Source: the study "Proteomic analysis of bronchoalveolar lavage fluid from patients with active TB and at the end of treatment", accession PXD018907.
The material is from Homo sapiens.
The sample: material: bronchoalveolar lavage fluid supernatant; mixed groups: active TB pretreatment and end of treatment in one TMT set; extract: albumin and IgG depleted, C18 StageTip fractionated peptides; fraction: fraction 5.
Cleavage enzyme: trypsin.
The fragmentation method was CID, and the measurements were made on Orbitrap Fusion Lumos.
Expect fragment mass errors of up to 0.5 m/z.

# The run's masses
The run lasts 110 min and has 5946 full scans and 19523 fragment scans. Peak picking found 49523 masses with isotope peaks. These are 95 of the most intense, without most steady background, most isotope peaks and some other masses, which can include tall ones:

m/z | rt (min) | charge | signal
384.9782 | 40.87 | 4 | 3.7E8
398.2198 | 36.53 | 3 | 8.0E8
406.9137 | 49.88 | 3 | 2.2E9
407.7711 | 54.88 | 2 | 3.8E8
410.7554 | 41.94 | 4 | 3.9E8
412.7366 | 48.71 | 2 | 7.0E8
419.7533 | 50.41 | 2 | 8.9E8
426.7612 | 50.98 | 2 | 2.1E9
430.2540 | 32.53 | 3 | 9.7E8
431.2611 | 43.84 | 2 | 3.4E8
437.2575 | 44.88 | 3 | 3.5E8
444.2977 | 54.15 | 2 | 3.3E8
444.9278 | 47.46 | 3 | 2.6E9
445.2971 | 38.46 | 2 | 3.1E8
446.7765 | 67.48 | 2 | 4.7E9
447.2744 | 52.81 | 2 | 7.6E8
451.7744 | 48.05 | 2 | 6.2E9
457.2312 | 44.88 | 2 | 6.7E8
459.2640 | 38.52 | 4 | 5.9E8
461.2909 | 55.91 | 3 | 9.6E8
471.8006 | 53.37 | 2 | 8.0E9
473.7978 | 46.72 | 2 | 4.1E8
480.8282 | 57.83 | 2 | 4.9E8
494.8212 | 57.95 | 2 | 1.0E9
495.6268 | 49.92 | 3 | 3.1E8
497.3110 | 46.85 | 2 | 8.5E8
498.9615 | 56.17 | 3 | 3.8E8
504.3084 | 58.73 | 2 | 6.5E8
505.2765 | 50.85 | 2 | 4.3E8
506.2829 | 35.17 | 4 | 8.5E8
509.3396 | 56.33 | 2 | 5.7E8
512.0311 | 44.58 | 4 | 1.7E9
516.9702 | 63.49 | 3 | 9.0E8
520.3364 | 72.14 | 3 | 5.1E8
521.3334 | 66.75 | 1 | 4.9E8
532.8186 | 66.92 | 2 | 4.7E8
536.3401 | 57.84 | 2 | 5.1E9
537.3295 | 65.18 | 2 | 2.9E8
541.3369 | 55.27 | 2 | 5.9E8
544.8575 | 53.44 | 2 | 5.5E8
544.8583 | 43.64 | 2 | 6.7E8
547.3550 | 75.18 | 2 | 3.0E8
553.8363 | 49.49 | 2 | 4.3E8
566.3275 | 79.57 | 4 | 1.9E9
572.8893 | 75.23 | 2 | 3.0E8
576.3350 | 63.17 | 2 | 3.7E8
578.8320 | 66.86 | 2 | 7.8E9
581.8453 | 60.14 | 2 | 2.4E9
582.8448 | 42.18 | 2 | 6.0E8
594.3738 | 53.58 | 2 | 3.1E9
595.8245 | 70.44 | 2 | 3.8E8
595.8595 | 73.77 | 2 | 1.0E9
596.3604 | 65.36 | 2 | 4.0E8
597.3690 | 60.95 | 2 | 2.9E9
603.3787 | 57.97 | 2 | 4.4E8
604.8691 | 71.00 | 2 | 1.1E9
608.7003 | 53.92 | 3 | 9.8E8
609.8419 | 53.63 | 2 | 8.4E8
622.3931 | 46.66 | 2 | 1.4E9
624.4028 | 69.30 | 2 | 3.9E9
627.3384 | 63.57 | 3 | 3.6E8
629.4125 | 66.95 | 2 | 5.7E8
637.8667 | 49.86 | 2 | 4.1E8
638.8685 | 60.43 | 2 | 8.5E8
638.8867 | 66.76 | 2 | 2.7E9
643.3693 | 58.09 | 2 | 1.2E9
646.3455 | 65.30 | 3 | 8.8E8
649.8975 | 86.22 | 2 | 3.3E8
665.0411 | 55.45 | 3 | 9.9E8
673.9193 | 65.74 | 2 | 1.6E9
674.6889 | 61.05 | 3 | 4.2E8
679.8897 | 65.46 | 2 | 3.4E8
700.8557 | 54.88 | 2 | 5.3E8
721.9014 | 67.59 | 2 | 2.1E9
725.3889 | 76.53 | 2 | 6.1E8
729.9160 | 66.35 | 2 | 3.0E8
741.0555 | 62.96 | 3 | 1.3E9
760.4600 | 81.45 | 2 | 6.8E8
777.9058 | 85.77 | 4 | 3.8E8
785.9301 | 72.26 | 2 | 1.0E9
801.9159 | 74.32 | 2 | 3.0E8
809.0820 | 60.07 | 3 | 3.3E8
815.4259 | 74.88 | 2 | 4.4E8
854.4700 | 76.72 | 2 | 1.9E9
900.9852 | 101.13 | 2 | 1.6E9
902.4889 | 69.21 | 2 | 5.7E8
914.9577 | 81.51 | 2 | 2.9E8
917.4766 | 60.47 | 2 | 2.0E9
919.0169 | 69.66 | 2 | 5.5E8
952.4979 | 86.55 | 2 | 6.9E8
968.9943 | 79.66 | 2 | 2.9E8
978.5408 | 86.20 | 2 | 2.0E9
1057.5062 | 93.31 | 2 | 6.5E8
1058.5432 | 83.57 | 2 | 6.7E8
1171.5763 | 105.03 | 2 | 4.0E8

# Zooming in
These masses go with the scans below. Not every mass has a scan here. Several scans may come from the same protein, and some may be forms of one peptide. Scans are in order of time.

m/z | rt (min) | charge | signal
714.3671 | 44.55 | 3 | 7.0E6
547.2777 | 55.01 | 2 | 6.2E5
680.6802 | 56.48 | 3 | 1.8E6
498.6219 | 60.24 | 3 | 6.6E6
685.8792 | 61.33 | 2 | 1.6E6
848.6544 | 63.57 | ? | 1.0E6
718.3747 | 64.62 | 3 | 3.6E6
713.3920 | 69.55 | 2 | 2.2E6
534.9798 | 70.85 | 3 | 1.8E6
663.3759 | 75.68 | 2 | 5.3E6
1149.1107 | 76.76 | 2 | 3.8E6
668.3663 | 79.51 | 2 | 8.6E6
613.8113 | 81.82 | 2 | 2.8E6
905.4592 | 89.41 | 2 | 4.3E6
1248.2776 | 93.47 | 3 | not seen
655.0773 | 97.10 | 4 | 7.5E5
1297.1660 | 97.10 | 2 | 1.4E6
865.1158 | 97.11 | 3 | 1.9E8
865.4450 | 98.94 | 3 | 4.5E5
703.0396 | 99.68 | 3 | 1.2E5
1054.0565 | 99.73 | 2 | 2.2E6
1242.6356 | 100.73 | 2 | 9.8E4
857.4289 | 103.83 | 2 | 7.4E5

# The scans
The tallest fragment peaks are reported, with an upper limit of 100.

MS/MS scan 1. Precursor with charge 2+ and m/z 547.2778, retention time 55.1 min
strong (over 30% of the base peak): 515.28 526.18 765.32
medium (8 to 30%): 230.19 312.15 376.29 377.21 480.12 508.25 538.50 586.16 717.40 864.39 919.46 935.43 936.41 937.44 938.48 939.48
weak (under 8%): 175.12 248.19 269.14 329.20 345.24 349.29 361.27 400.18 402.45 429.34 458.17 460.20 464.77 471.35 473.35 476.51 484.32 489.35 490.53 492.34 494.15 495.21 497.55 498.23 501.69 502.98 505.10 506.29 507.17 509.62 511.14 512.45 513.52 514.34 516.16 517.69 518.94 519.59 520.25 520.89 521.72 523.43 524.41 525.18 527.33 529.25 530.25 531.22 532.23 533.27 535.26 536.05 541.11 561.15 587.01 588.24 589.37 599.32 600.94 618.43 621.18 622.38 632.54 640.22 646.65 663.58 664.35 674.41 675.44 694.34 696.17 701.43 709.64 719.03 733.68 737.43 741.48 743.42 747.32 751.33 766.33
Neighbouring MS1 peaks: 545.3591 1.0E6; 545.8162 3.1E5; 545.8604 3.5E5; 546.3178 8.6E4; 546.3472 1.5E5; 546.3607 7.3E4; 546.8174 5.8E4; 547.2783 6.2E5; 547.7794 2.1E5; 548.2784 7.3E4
Candidate sequences:
#1 (+229.16)-FMPC(+57.02)PGR	probable, 95%
Annotation: [(175.12, "y1"), (312.15, "y3-NH3"), (329.20, "y3"), (349.29, "a1"), (377.21, "b1"), (480.12, "a2"), (508.25, "b2"), (538.50, "precursor-H2O++"), (586.16, "y5"), (587.01, "y5 M+1"), (717.40, "y6"), (747.32, "b4-H2O"), (765.32, "b4"), (766.33, "b4 M+1"), (919.46, "b6")]

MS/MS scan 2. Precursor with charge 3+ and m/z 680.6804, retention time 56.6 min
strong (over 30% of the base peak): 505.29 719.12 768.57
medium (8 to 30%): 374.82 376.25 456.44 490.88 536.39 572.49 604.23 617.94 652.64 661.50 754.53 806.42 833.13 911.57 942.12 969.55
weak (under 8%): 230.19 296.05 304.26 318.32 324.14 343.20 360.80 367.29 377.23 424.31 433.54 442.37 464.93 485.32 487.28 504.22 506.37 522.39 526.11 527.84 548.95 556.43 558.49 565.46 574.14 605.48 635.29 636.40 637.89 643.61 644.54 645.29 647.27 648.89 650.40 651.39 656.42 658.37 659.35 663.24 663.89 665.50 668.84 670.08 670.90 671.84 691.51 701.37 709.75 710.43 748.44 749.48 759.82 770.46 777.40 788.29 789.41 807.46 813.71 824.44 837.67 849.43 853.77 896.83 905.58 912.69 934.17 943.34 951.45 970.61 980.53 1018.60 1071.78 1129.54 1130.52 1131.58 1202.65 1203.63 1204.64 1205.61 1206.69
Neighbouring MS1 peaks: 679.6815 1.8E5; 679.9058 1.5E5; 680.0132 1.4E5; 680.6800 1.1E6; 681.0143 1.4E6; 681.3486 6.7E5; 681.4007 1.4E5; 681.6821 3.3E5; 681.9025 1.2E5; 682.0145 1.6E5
Candidate sequences:
#1 (+229.16)-HGPNLYC(+57.02)YSDVEK(+229.16)	confident, 99%
Annotation: [(367.29, "b1"), (374.82, "b5++"), (376.25, "y1"), (377.23, "y1 M+1"), (456.44, "b6++"), (487.28, "y2-H2O"), (505.29, "y2"), (506.37, "y2 M+1"), (536.39, "b7++"), (565.46, "y7++"), (604.23, "y3"), (617.94, "b8++"), (635.29, "b4"), (636.40, "b4 M+1"), (652.64, "b9-H2O++ or b9-NH3++"), (661.50, "b9++"), (719.12, "b10++ or y4"), (748.44, "b5"), (749.48, "b5 M+1"), (768.57, "b11++"), (806.42, "y5"), (807.46, "y5 M+1"), (833.13, "b12++"), (837.67, "y12++"), (911.57, "b6"), (912.69, "b6 M+1"), (969.55, "y6"), (970.61, "y6 M+1"), (1129.54, "y7"), (1130.52, "y7 M+1")]

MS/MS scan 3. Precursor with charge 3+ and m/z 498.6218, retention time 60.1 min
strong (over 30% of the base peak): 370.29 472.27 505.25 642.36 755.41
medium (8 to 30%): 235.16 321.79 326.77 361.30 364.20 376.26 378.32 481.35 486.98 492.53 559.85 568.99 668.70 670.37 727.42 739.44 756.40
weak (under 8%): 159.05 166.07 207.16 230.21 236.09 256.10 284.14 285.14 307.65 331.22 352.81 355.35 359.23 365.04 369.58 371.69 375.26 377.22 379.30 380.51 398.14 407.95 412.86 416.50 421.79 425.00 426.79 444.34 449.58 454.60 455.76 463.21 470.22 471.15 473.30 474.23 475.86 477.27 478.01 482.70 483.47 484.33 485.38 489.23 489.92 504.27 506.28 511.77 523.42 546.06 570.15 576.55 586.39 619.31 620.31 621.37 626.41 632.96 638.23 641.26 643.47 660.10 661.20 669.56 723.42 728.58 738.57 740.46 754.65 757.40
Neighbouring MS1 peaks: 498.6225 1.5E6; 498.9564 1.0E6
Candidate sequences:
#1 (+229.16)-ELPWPHEK(+229.16)	confident, 99%
Annotation: [(321.79, "y3++"), (361.30, "y4-H2O++"), (370.29, "y4++"), (376.26, "y1"), (377.22, "y1 M+1"), (378.32, "b4++"), (472.27, "b2"), (473.30, "b2 M+1"), (505.25, "y2"), (506.28, "y2 M+1"), (511.77, "y6++"), (642.36, "y3"), (643.47, "y3 M+1"), (739.44, "y4"), (740.46, "y4 M+1"), (755.41, "b4"), (756.40, "b4 M+1")]

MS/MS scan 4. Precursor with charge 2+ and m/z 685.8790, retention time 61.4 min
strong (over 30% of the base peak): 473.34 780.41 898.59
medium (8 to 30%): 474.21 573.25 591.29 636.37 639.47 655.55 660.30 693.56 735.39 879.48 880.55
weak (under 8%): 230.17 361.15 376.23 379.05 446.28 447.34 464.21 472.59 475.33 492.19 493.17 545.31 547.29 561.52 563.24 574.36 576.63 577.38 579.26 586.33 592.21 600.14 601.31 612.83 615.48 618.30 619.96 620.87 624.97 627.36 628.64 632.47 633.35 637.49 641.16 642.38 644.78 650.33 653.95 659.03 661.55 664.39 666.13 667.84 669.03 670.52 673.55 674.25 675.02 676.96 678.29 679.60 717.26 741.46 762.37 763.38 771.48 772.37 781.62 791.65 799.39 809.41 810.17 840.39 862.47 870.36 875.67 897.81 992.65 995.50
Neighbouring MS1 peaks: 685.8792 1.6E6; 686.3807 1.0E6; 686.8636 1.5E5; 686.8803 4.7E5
Candidate sequences:
#1 GGYTLVSGYPK(+229.16)	confident, 99%
Annotation: [(376.23, "y1"), (473.34, "y2"), (492.19, "b5"), (493.17, "b5 M+1"), (573.25, "b6-H2O"), (574.36, "b6-H2O M+1"), (591.29, "b6"), (592.21, "b6 M+1"), (636.37, "y3"), (637.49, "y3 M+1"), (650.33, "a7"), (660.30, "b7-H2O"), (676.96, "precursor-H2O++"), (693.56, "y4"), (717.26, "b8-H2O"), (735.39, "b8"), (780.41, "y5"), (879.48, "y6"), (898.59, "b9"), (992.65, "y7")]

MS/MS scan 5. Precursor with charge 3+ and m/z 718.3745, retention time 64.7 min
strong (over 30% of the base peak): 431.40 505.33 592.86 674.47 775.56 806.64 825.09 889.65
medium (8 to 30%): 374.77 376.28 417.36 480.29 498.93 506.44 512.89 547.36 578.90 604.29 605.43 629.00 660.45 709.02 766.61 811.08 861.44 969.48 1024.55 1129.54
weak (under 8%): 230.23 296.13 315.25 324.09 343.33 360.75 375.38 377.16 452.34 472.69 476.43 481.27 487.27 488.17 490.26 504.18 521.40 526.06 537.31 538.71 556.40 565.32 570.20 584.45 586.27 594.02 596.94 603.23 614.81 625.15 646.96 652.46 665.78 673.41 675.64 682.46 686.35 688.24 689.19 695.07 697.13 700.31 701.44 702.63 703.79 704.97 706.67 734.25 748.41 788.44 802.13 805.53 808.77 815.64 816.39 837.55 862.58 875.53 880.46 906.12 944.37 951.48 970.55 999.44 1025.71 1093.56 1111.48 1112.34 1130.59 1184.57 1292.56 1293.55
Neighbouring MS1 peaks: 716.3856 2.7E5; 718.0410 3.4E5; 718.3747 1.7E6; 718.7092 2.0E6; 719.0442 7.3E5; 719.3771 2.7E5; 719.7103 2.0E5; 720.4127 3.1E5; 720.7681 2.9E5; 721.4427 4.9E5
Relative to scan 2, the neutral mass is about 113.08 Da heavier. Recurring here: scan 2's y1, y2, y3, y5, y6, y7, y7++ and y12++. Shifted by that mass, divided by the ion's charge: that scan's b1 to 480.29 (b2 here), b4 to 748.41 (b5 here), b5 to 861.44 (b6 here), b5++ to 431.40 (b6++ here), b6 to 1024.55 (b7 here).
Candidate sequences:
#1 (+229.16)-IHGPNLYC(+57.02)YSDVEK(+229.16)	confident, 99%
Annotation: [(343.33, "b1"), (374.77, "b5++"), (376.28, "y1"), (377.16, "y1 M+1"), (431.40, "b6++"), (480.29, "b2"), (481.27, "b2 M+1"), (487.27, "y2-H2O"), (488.17, "y2-H2O M+1"), (505.33, "y2"), (506.44, "y2 M+1"), (512.89, "b7++"), (537.31, "b3"), (556.40, "y7-H2O++"), (565.32, "y7++"), (592.86, "b8++"), (604.29, "y3"), (605.43, "y3 M+1"), (646.96, "y8++"), (674.47, "b9++"), (709.02, "b10-H2O++"), (748.41, "b5"), (766.61, "b11-H2O++"), (775.56, "b11++"), (788.44, "y5-H2O"), (806.64, "y5"), (825.09, "b12++"), (837.55, "y12++"), (861.44, "b6"), (862.58, "b6 M+1"), (889.65, "b13++"), (906.12, "y13++"), (951.48, "y6-H2O"), (969.48, "y6"), (970.55, "y6 M+1"), (1024.55, "b7"), (1025.71, "b7 M+1"), (1129.54, "y7"), (1130.59, "y7 M+1"), (1292.56, "y8"), (1293.55, "y8 M+1")]

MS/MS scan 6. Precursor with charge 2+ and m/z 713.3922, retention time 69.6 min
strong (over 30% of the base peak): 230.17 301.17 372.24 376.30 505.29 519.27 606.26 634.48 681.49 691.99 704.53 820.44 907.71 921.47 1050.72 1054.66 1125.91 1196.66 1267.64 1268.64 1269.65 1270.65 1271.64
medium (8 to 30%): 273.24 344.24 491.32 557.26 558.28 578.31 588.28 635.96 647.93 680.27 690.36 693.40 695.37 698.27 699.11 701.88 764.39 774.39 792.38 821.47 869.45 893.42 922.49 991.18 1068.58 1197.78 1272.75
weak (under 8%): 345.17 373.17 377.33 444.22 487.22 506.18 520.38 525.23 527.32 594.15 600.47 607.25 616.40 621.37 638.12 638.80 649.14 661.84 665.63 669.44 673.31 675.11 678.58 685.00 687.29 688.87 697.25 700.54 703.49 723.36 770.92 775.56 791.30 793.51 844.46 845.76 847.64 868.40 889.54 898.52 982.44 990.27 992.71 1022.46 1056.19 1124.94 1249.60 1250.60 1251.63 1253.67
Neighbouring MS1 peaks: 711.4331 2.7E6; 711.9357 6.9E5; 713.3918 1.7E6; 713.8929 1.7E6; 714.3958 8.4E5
Candidate sequences:
#1 (+229.16)-AAFSWEEK(+229.16)	confident, 99%
Annotation: [(273.24, "a1"), (301.17, "b1"), (344.24, "a2"), (372.24, "b2"), (373.17, "b2 M+1"), (376.30, "y1"), (377.33, "y1 M+1"), (487.22, "y2-H2O"), (491.32, "a3"), (505.29, "y2"), (506.18, "y2 M+1"), (519.27, "b3"), (520.38, "b3 M+1"), (578.31, "a4"), (588.28, "b4-H2O"), (606.26, "b4"), (607.25, "b4 M+1"), (616.40, "y3-H2O"), (634.48, "y3"), (704.53, "precursor-H2O++"), (764.39, "a5"), (774.39, "b5-H2O"), (775.56, "b5-H2O M+1"), (792.38, "b5"), (793.51, "b5 M+1"), (820.44, "y4"), (821.47, "y4 M+1"), (889.54, "y5-H2O"), (921.47, "b6"), (922.49, "b6 M+1"), (1054.66, "y6")]

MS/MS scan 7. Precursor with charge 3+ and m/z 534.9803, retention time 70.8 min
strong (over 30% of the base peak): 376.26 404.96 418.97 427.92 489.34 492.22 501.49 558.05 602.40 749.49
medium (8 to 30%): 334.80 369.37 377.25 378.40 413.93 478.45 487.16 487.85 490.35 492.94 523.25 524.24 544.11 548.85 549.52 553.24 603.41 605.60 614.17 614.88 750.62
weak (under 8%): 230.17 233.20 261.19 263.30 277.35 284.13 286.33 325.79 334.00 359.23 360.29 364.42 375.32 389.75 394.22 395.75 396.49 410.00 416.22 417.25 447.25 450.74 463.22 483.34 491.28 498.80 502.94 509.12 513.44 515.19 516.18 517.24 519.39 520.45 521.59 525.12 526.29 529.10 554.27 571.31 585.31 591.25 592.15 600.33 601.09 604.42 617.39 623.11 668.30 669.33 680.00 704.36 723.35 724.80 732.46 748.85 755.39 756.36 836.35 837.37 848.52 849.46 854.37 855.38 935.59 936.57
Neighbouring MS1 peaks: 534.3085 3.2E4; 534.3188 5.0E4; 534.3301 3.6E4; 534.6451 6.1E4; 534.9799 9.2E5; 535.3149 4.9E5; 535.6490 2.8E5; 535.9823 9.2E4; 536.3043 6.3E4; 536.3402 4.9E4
Candidate sequences:
#1 (+229.16)-Q(+0.98)GHN(+0.98)SVFLIK(+229.16)	confident, 99%
Annotation: [(334.80, "b4++"), (369.37, "b5-H2O++"), (376.26, "y1"), (377.25, "y1 M+1"), (378.40, "b5++"), (416.22, "b2"), (417.25, "b2 M+1"), (418.97, "b6-H2O++"), (427.92, "b6++"), (489.34, "y2"), (490.35, "y2 M+1"), (492.22, "b7-H2O++"), (501.49, "b7++"), (548.85, "b8-H2O++"), (553.24, "b3"), (554.27, "b3 M+1"), (558.05, "b8++"), (602.40, "y3"), (603.41, "y3 M+1"), (605.60, "b9-H2O++"), (614.17, "b9++ or y9-H2O++"), (668.30, "b4"), (669.33, "b4 M+1"), (749.49, "y4"), (848.52, "y5"), (849.46, "y5 M+1"), (854.37, "b6"), (855.38, "b6 M+1"), (935.59, "y6"), (936.57, "y6 M+1")]

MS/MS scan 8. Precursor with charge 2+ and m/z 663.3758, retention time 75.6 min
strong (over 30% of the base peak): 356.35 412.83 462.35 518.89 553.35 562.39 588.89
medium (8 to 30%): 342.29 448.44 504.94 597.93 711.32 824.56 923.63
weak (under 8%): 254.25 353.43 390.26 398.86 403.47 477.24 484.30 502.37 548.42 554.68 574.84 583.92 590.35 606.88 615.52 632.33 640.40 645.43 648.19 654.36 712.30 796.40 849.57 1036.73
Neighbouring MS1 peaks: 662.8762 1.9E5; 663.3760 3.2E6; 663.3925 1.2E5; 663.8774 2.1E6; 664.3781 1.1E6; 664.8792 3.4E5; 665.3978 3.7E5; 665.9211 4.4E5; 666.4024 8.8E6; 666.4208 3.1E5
Candidate sequences:
#1 (+229.16)-C(+57.02)SPHLVLSAL	confident, 99%
Annotation: [(403.47, "y4"), (412.83, "b5++"), (462.35, "b6++"), (477.24, "b2"), (502.37, "y5"), (518.89, "b7++"), (562.39, "b8++"), (597.93, "b9++"), (654.36, "precursor-H2O++"), (711.32, "b4"), (712.30, "b4 M+1"), (824.56, "b5"), (923.63, "b6")]

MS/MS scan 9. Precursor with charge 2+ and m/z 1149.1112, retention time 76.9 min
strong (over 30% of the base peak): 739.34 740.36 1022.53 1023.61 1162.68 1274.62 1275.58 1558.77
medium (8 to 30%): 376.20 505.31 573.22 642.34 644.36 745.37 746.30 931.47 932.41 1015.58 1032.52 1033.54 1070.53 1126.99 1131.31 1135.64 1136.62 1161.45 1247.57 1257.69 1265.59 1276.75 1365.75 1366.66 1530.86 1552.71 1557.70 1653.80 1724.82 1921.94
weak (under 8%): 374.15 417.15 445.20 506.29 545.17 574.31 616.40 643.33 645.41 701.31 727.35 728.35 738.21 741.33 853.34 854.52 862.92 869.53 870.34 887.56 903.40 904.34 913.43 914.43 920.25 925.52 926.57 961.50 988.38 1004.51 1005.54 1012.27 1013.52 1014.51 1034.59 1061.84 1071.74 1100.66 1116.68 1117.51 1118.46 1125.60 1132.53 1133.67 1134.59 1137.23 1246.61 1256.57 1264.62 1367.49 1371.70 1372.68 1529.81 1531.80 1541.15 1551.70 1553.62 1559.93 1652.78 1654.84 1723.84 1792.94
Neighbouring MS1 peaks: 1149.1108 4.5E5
Candidate sequences:
#1 (+229.16)-SGAQATWTELPWPHEK(+229.16) at M+1	confident, 99%
Annotation: [(374.15, "b2"), (376.20, "y1"), (417.15, "a3"), (445.20, "b3"), (505.31, "y2"), (506.29, "y2 M+1"), (573.22, "b4"), (574.31, "b4 M+1"), (616.40, "a5"), (642.34, "y3"), (643.33, "y3 M+1"), (644.36, "b5"), (645.41, "b5 M+1"), (727.35, "b6-H2O"), (739.34, "y4"), (740.36, "y4 M+1"), (745.37, "b6"), (746.30, "b6 M+1"), (903.40, "a7"), (913.43, "b7-H2O"), (914.43, "b7-NH3"), (925.52, "y5"), (931.47, "b7"), (1005.54, "y6-NH3"), (1014.51, "b8-H2O"), (1022.53, "y6"), (1032.52, "b8"), (1117.51, "y7-H2O"), (1118.46, "y7-H2O M+1"), (1135.64, "y7"), (1136.62, "y7 M+1"), (1161.45, "b9"), (1247.57, "y8-NH3"), (1256.57, "b10-H2O"), (1257.69, "b10-NH3"), (1264.62, "y8"), (1274.62, "b10"), (1365.75, "y9"), (1371.70, "b11"), (1529.81, "a12"), (1551.70, "y10"), (1557.70, "b12"), (1652.78, "y11"), (1654.84, "b13"), (1723.84, "y12")]

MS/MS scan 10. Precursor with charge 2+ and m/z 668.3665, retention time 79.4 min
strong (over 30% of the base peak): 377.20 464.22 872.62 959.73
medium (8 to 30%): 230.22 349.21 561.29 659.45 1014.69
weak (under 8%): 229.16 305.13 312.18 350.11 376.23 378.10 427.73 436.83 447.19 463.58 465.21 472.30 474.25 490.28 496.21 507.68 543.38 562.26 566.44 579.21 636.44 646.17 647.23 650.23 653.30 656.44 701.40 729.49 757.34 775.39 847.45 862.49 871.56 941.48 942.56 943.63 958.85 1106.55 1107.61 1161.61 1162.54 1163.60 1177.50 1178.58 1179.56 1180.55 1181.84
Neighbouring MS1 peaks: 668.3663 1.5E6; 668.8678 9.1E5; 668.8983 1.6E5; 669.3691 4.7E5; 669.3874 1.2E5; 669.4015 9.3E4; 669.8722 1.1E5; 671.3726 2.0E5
Candidate sequences:
#1 (+229.16)-FPSPVDAAFR	confident, 99%
Annotation: [(305.13, "y2-NH3"), (349.21, "a1"), (376.23, "y3-NH3"), (377.20, "b1"), (378.10, "b1 M+1"), (464.22, "y4"), (465.21, "y4 M+1"), (543.38, "b3-H2O"), (561.29, "b3"), (659.45, "precursor-H2O++"), (775.39, "y7"), (862.49, "y8"), (872.62, "b6"), (943.63, "b7"), (959.73, "y9"), (1014.69, "b8"), (1161.61, "b9"), (1162.54, "b9 M+1")]

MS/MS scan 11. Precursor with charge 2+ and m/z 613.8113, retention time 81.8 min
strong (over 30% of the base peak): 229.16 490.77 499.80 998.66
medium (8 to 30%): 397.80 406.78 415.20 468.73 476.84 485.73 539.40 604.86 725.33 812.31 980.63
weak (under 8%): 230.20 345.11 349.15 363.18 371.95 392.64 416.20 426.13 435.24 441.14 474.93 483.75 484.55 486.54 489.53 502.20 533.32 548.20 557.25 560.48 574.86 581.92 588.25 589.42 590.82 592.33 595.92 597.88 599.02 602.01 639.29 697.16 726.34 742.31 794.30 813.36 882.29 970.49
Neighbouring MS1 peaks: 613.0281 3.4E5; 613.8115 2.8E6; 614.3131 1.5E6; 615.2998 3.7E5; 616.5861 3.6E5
Candidate sequences:
#1 (+229.16)-DGWHSWPI	confident, 99%
Annotation: [(229.16, "y2"), (363.18, "b4++"), (397.80, "b5-H2O++"), (406.78, "b5++"), (415.20, "y3"), (416.20, "y3 M+1"), (490.77, "b6-H2O++"), (499.80, "b6++"), (539.40, "b7-H2O++"), (548.20, "b7++"), (588.25, "b3"), (589.42, "b3 M+1"), (604.86, "precursor-H2O++"), (639.29, "y5"), (725.33, "b4"), (726.34, "b4 M+1"), (794.30, "b5-H2O"), (812.31, "b5"), (813.36, "b5 M+1"), (970.49, "a6")]

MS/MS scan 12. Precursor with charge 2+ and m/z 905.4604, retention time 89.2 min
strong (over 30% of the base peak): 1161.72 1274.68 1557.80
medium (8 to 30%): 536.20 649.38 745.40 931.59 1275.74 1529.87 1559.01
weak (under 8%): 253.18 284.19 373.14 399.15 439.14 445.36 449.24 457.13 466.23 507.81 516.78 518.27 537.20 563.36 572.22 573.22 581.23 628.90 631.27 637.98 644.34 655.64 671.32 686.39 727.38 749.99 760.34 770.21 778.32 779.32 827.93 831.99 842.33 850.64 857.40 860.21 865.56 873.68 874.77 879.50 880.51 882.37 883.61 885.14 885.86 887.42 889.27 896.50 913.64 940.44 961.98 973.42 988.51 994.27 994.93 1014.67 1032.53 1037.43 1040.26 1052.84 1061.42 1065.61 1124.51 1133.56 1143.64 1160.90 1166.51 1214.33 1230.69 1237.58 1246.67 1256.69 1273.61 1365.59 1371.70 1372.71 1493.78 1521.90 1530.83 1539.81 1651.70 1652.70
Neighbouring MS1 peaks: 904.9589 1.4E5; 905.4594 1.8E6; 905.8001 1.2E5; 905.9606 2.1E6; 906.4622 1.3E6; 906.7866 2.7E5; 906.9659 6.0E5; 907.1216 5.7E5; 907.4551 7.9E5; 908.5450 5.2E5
Candidate sequences:
#1 (+229.16)-SGAQATWTELPWPH	confident, 99%
Annotation: [(253.18, "y2"), (439.14, "y3"), (536.20, "y4"), (537.20, "y4 M+1"), (644.34, "b5"), (649.38, "y5"), (727.38, "b6-H2O"), (745.40, "b6"), (879.50, "y7"), (880.51, "y7 M+1"), (896.50, "precursor-H2O++"), (931.59, "b7"), (1032.53, "b8"), (1065.61, "y8"), (1143.64, "b9-H2O"), (1161.72, "b9"), (1166.51, "y9"), (1237.58, "y10"), (1246.67, "a10"), (1256.69, "b10-H2O"), (1274.68, "b10"), (1275.74, "b10 M+1"), (1371.70, "b11"), (1372.71, "b11 M+1"), (1529.87, "a12"), (1539.81, "b12-H2O"), (1557.80, "b12")]

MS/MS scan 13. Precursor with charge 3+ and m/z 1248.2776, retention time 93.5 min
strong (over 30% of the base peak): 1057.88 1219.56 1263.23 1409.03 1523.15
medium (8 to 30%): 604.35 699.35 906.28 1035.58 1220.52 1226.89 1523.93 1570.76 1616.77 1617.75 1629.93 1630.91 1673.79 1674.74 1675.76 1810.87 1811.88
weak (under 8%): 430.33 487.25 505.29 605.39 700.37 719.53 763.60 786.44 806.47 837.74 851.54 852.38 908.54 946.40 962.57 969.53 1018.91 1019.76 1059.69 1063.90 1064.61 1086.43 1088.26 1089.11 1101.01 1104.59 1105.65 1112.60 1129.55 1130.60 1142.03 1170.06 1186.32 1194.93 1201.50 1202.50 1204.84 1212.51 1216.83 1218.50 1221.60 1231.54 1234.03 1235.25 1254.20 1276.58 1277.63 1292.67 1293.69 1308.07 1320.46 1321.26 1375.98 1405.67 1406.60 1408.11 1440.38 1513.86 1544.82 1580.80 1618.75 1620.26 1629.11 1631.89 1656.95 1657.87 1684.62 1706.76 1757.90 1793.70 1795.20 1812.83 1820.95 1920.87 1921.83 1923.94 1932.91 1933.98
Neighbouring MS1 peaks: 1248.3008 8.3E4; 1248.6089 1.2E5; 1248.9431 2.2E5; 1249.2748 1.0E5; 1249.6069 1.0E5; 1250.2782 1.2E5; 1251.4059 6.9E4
Relative to scan 5, the neutral mass is about 1589.71 Da heavier. Shared peaks include that scan's y2, y3, y5, y6, y7, y8 and y13++. Shifted by that mass: that scan's b1 to 1932.91 (b17 here).
Candidate sequences:
#1 (+229.16)-SLGPN(+0.98)SC(+57.02)SAN(+0.98)GPGLYLIHGPNLYC(+57.02)YSDVEK(+229.16)	probable, 95%
Annotation: [(430.33, "b2"), (505.29, "y2"), (604.35, "y3"), (605.39, "y3 M+1"), (699.35, "b5"), (700.37, "b5 M+1"), (719.53, "y4"), (786.44, "b6"), (806.47, "y5"), (906.28, "y13++"), (946.40, "b7"), (969.53, "y6"), (1035.58, "b18++"), (1104.59, "b9"), (1105.65, "b9 M+1"), (1129.55, "y7"), (1130.60, "y7 M+1"), (1201.50, "b10-H2O"), (1202.50, "b10-NH3"), (1219.56, "b10"), (1220.52, "b10 M+1"), (1234.03, "y19++"), (1276.58, "b11"), (1277.63, "b11 M+1"), (1292.67, "y8"), (1293.69, "y8 M+1"), (1405.67, "y9"), (1523.15, "y25++"), (1616.77, "y11"), (1617.75, "y11 M+1"), (1673.79, "y12"), (1674.74, "y12 M+1"), (1706.76, "b15"), (1810.87, "y13"), (1811.88, "y13 M+1"), (1923.94, "y14"), (1932.91, "b17"), (1933.98, "b17 M+1")]

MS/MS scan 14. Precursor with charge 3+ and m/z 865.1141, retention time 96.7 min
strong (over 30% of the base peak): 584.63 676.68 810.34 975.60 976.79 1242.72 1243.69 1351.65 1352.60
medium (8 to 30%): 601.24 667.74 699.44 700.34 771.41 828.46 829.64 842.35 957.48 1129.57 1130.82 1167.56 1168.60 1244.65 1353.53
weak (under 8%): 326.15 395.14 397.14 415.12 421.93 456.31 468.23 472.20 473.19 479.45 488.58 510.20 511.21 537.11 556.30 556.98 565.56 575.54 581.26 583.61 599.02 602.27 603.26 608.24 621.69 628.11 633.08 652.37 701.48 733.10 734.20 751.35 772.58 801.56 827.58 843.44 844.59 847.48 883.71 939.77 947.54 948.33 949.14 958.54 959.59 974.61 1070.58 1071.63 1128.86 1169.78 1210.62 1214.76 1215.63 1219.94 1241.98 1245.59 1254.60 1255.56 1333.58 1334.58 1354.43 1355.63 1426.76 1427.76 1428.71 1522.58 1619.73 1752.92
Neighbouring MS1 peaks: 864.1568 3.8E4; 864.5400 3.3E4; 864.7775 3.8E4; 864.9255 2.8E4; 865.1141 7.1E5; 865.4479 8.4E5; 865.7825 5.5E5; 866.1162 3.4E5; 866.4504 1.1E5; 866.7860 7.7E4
Candidate sequences:
#1 (+229.16)-LLQDEFPGIPSPLDAAVEC(+57.02)HR	confident, 99%
Annotation: [(421.93, "y7++"), (456.31, "b2"), (472.20, "y3"), (473.19, "y3 M+1"), (584.63, "y10++"), (601.24, "y4"), (602.27, "y4 M+1"), (628.11, "y11++"), (667.74, "y12-NH3++ or y12-H2O++"), (676.68, "y12++"), (699.44, "b4"), (700.34, "y5"), (701.48, "y5 M+1"), (733.10, "y13++"), (771.41, "y6"), (772.58, "y6 M+1"), (828.46, "b5"), (829.64, "b5 M+1"), (842.35, "y7"), (843.44, "y7 M+1"), (883.71, "y16++"), (957.48, "y8"), (975.60, "b6"), (976.79, "b6 M+1"), (1070.58, "y9"), (1071.63, "y9 M+1"), (1129.57, "b8"), (1167.56, "y10"), (1214.76, "a9"), (1242.72, "b9"), (1254.60, "y11"), (1351.65, "y12"), (1426.76, "b11"), (1427.76, "b11 M+1")]

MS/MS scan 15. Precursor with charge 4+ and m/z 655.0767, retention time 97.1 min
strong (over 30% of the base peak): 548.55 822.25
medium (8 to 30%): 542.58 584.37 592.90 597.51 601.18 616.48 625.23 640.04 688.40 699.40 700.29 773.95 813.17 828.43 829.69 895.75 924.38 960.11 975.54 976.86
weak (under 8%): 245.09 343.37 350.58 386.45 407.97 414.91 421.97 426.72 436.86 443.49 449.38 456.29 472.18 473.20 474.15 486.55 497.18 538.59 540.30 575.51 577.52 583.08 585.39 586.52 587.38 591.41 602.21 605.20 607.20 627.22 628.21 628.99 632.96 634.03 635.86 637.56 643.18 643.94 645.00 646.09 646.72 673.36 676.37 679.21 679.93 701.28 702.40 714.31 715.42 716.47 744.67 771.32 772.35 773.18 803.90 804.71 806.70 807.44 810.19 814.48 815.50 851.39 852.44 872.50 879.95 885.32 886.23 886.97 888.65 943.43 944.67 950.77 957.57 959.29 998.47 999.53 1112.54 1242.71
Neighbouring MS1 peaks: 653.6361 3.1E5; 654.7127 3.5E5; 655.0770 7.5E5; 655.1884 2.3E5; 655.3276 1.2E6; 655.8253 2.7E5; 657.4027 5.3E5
Relative to scan 14, this peptide measures about 23.96 Da heavier. The peaks in common include that scan's b4, b5, b6, b9, y3, y4, y5 and y6. Moved by the same mass, divided by the ion's charge: scan 14's y11++ to 640.04, y12++ to 688.40, y16++ to 895.75.
Candidate sequences:
#1 (+229.16)-LLQDEFPGIPSPLDAAVEC(+57.02)HR with an aluminium ion in place of three protons (+23.958 Da); the site is not settled	probable, 90%
Annotation: [(343.37, "b1"), (456.29, "b2"), (472.18, "y3"), (473.20, "y3 M+1"), (542.58, "y15-H2O+++ or y15-NH3+++"), (548.55, "y15+++"), (584.37, "b3"), (585.39, "b3 M+1"), (597.51, "y16+++"), (601.18, "y4"), (602.21, "y4 M+1"), (640.04, "y11++"), (688.40, "y12++"), (699.40, "b4"), (700.29, "y5"), (701.28, "y5 M+1"), (771.32, "y6"), (772.35, "y6 M+1"), (822.25, "y15++"), (828.43, "b5"), (895.75, "y16++"), (924.38, "b15++"), (960.11, "y17++"), (975.54, "b6"), (1112.54, "b8-NH3"), (1242.71, "b9")]

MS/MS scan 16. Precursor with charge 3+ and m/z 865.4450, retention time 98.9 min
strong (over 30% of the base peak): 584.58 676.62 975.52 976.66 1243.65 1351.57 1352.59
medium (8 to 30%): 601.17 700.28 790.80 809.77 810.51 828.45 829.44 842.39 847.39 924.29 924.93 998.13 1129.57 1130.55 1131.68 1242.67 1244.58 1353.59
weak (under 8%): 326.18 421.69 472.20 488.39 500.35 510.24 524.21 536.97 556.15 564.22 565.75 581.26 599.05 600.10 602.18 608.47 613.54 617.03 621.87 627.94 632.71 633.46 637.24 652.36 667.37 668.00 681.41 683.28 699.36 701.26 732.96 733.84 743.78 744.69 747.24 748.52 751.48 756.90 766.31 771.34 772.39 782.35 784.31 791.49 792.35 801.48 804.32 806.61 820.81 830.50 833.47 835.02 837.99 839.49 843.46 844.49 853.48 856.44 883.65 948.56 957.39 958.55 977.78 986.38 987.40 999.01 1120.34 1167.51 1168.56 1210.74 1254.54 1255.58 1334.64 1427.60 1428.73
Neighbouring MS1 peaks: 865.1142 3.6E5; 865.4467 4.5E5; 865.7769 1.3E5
Candidate sequences:
#1 (+229.16)-LLQDEFPGIPSPLDAAVEC(+57.02)HR at M+1	likely, 65%
Annotation: [(472.20, "y3"), (584.58, "y10++"), (601.17, "y4"), (602.18, "y4 M+1"), (627.94, "y11++"), (676.62, "y12++"), (683.28, "y5-NH3"), (699.36, "b4"), (700.28, "y5"), (701.26, "y5 M+1"), (732.96, "y13++"), (771.34, "y6"), (772.39, "y6 M+1"), (809.77, "y15++ or b13-H2O++"), (828.45, "b5"), (842.39, "y7"), (843.46, "y7 M+1"), (957.39, "y8"), (975.52, "b6"), (1129.57, "b8"), (1167.51, "y10"), (1168.56, "y10 M+1"), (1242.67, "b9"), (1254.54, "y11"), (1351.57, "y12"), (1352.59, "y12 M+1")]

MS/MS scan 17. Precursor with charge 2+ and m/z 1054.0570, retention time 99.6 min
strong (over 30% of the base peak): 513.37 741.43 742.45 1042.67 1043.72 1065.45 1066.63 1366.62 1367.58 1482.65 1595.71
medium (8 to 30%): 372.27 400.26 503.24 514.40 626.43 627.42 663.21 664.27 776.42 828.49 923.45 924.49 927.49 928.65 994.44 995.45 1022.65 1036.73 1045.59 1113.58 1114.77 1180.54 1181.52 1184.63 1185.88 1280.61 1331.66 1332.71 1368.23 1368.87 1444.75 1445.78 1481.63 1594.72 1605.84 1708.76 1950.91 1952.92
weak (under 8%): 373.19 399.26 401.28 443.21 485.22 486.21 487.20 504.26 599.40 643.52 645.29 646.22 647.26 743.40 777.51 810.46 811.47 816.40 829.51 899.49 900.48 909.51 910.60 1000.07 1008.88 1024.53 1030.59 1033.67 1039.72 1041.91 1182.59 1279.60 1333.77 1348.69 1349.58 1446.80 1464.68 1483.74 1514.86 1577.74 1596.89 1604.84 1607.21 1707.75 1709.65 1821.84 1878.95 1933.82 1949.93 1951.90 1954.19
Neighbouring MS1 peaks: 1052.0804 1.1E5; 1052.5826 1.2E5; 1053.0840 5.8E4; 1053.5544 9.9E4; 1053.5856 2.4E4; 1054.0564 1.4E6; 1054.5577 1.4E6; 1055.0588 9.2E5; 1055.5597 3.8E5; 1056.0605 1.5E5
Candidate sequences:
#1 (+229.16)-GIILDSVDAAFIC(+57.02)PGSSR	confident, 99%
Annotation: [(372.27, "a2"), (400.26, "b2"), (401.28, "b2 M+1"), (486.21, "y5-NH3"), (487.20, "y5-NH3 M+1"), (503.24, "y5"), (504.26, "y5 M+1"), (513.37, "b3"), (514.40, "b3 M+1"), (626.43, "b4"), (627.42, "b4 M+1"), (645.29, "y6-H2O"), (646.22, "y6-NH3"), (647.26, "y6-NH3 M+1"), (663.21, "y6"), (664.27, "y6 M+1"), (741.43, "b5"), (742.45, "b5 M+1"), (776.42, "y7"), (777.51, "y7 M+1"), (810.46, "b6-H2O"), (828.49, "b6"), (829.51, "b6 M+1"), (899.49, "a7"), (909.51, "b7-H2O"), (910.60, "b7-H2O M+1"), (923.45, "y8"), (924.49, "y8 M+1"), (927.49, "b7"), (994.44, "y9"), (1024.53, "b8-H2O"), (1042.67, "b8"), (1065.45, "y10"), (1113.58, "b9"), (1180.54, "y11"), (1184.63, "b10"), (1279.60, "y12"), (1331.66, "b11"), (1348.69, "y13-H2O"), (1349.58, "y13-NH3"), (1366.62, "y13"), (1444.75, "b12"), (1464.68, "y14-NH3"), (1481.63, "y14"), (1577.74, "y15-NH3"), (1594.72, "y15"), (1604.84, "b13"), (1707.75, "y16")]

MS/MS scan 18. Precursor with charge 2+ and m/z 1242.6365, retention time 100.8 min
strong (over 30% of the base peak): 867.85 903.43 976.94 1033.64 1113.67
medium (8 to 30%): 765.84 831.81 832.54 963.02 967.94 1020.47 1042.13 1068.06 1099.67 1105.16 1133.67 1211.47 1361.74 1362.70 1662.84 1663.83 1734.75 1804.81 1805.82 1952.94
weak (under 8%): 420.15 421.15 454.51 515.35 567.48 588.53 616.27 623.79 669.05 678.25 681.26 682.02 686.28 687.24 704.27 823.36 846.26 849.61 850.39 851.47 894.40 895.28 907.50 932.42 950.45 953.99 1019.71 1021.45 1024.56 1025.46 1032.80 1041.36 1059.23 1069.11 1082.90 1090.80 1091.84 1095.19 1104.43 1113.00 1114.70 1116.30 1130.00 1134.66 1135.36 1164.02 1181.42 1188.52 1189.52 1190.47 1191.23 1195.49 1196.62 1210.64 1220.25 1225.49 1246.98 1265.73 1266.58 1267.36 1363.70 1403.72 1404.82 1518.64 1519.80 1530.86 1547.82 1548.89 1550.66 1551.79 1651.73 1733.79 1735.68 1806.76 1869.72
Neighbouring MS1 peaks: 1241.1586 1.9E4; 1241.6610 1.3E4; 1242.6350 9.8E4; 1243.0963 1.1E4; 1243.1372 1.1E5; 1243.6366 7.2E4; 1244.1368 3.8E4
Candidate sequences:
#1 (+229.16)-EVGTPHGIILDSVDAAFIC(+57.02)PGS	confident, 99%
Annotation: [(420.15, "y4"), (515.35, "b3"), (616.27, "b4"), (831.81, "b14++"), (832.54, "b6-H2O"), (850.39, "b6"), (851.47, "b6 M+1"), (867.85, "b15++"), (903.43, "b16++"), (907.50, "b7"), (976.94, "b17++ or y19-H2O++"), (1020.47, "b8"), (1133.67, "b9"), (1134.66, "b9 M+1"), (1361.74, "b11"), (1519.80, "a13"), (1547.82, "b13"), (1662.84, "b14"), (1733.79, "b15"), (1804.81, "b16")]

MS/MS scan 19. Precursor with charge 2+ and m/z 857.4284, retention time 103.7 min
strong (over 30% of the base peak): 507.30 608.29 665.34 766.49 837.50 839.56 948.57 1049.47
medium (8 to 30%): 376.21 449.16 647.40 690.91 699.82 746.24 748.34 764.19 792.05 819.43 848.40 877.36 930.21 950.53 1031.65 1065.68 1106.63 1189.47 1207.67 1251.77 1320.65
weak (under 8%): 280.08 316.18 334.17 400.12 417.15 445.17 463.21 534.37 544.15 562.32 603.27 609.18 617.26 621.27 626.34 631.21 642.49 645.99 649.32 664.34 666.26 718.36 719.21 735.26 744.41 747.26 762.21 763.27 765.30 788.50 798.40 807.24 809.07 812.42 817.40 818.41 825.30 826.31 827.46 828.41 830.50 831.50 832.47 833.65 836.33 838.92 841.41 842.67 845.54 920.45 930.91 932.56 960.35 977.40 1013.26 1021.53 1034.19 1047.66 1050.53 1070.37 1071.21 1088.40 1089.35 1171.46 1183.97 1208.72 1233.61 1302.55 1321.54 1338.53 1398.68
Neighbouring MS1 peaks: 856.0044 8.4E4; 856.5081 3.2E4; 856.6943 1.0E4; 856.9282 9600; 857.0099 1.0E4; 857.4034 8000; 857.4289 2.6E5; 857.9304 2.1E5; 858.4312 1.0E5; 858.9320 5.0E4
Candidate sequences:
#1 EWFWDLATGTMK(+229.16)	confident, 99%
Annotation: [(316.18, "b2"), (376.21, "y1"), (445.17, "b3-H2O"), (463.21, "b3"), (507.30, "y2"), (608.29, "y3"), (609.18, "y3 M+1"), (631.21, "b4-H2O"), (647.40, "y4-H2O"), (649.32, "b4"), (665.34, "y4"), (666.26, "y4 M+1"), (690.91, "y10-H2O++"), (699.82, "y10++"), (746.24, "b5-H2O"), (747.26, "b5-H2O M+1"), (748.34, "y5-H2O"), (764.19, "b5"), (765.30, "b5 M+1"), (766.49, "y5"), (819.43, "y6-H2O"), (837.50, "y6"), (848.40, "precursor-H2O++"), (877.36, "b6"), (920.45, "a7"), (932.56, "y7-H2O"), (948.57, "b7"), (950.53, "y7"), (1031.65, "b8-H2O"), (1047.66, "y8-H2O"), (1049.47, "b8"), (1050.53, "b8 M+1"), (1065.68, "y8"), (1088.40, "b9-H2O"), (1089.35, "b9-H2O M+1"), (1106.63, "b9"), (1189.47, "b10-H2O"), (1207.67, "b10"), (1208.72, "b10 M+1"), (1233.61, "y9-H2O"), (1251.77, "y9"), (1320.65, "b11-H2O"), (1321.54, "b11-H2O M+1"), (1338.53, "b11"), (1398.68, "y10")]

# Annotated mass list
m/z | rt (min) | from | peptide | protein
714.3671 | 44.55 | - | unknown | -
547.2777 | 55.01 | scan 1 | (+229.16)-FMPC(+57.02)PGR | HPX
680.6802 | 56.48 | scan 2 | (+229.16)-HGPNLYC(+57.02)YSDVEK(+229.16) | HPX
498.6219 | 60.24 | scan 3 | (+229.16)-ELPWPHEK(+229.16) | HPX
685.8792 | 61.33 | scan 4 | GGYTLVSGYPK(+229.16) | HPX
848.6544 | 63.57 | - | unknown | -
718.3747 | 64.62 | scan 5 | (+229.16)-IHGPNLYC(+57.02)YSDVEK(+229.16) | HPX
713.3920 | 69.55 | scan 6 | (+229.16)-AAFSWEEK(+229.16) | HPX
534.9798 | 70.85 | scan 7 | (+229.16)-Q(+0.98)GHN(+0.98)SVFLIK(+229.16) | HPX
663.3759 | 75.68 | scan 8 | (+229.16)-C(+57.02)SPHLVLSAL | HPX
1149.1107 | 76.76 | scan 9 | (+229.16)-SGAQATWTELPWPHEK(+229.16) at M+1 | HPX
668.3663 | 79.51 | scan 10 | (+229.16)-FPSPVDAAFR | HPX
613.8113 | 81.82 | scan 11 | (+229.16)-DGWHSWPI | HPX
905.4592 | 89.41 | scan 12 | (+229.16)-SGAQATWTELPWPH | HPX
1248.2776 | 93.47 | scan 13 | (+229.16)-SLGPN(+0.98)SC(+57.02)SAN(+0.98)GPGLYLIHGPNLYC(+57.02)YSDVEK(+229.16) | HPX
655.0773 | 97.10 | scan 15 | (+229.16)-LLQDEFPGIPSPLDAAVEC(+57.02)HR plus an aluminium ion in place of three protons (+23.958 Da), site not determined | HPX
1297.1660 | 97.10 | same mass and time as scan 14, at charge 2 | (+229.16)-LLQDEFPGIPSPLDAAVEC(+57.02)HR | HPX
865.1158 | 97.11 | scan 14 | (+229.16)-LLQDEFPGIPSPLDAAVEC(+57.02)HR | HPX
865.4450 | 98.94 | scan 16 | (+229.16)-LLQDEFPGIPSPLDAAVEC(+57.02)HR at M+1 (uncertain) | HPX, if the peptide is right
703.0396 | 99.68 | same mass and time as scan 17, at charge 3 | (+229.16)-GIILDSVDAAFIC(+57.02)PGSSR | HPX
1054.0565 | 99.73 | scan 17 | (+229.16)-GIILDSVDAAFIC(+57.02)PGSSR | HPX
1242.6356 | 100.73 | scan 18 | (+229.16)-EVGTPHGIILDSVDAAFIC(+57.02)PGS | HPX
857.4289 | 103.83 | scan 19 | EWFWDLATGTMK(+229.16) | HPX

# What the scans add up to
- Scans 1, 2, 3, 4, 5, 6, 7, 8, 9, 10, 11, 12, 13, 14, 15, 17, 18 and 19: 17 peptides of Hemopexin (HPX, P02790). These scans cover residues 93-112, 131-151, 167-178, 228-234, 257-266, 290-297, 310-317, 333-343, 348-371, 387-402 and 412-441 of its 462 residues. Scan 16 may belong here too.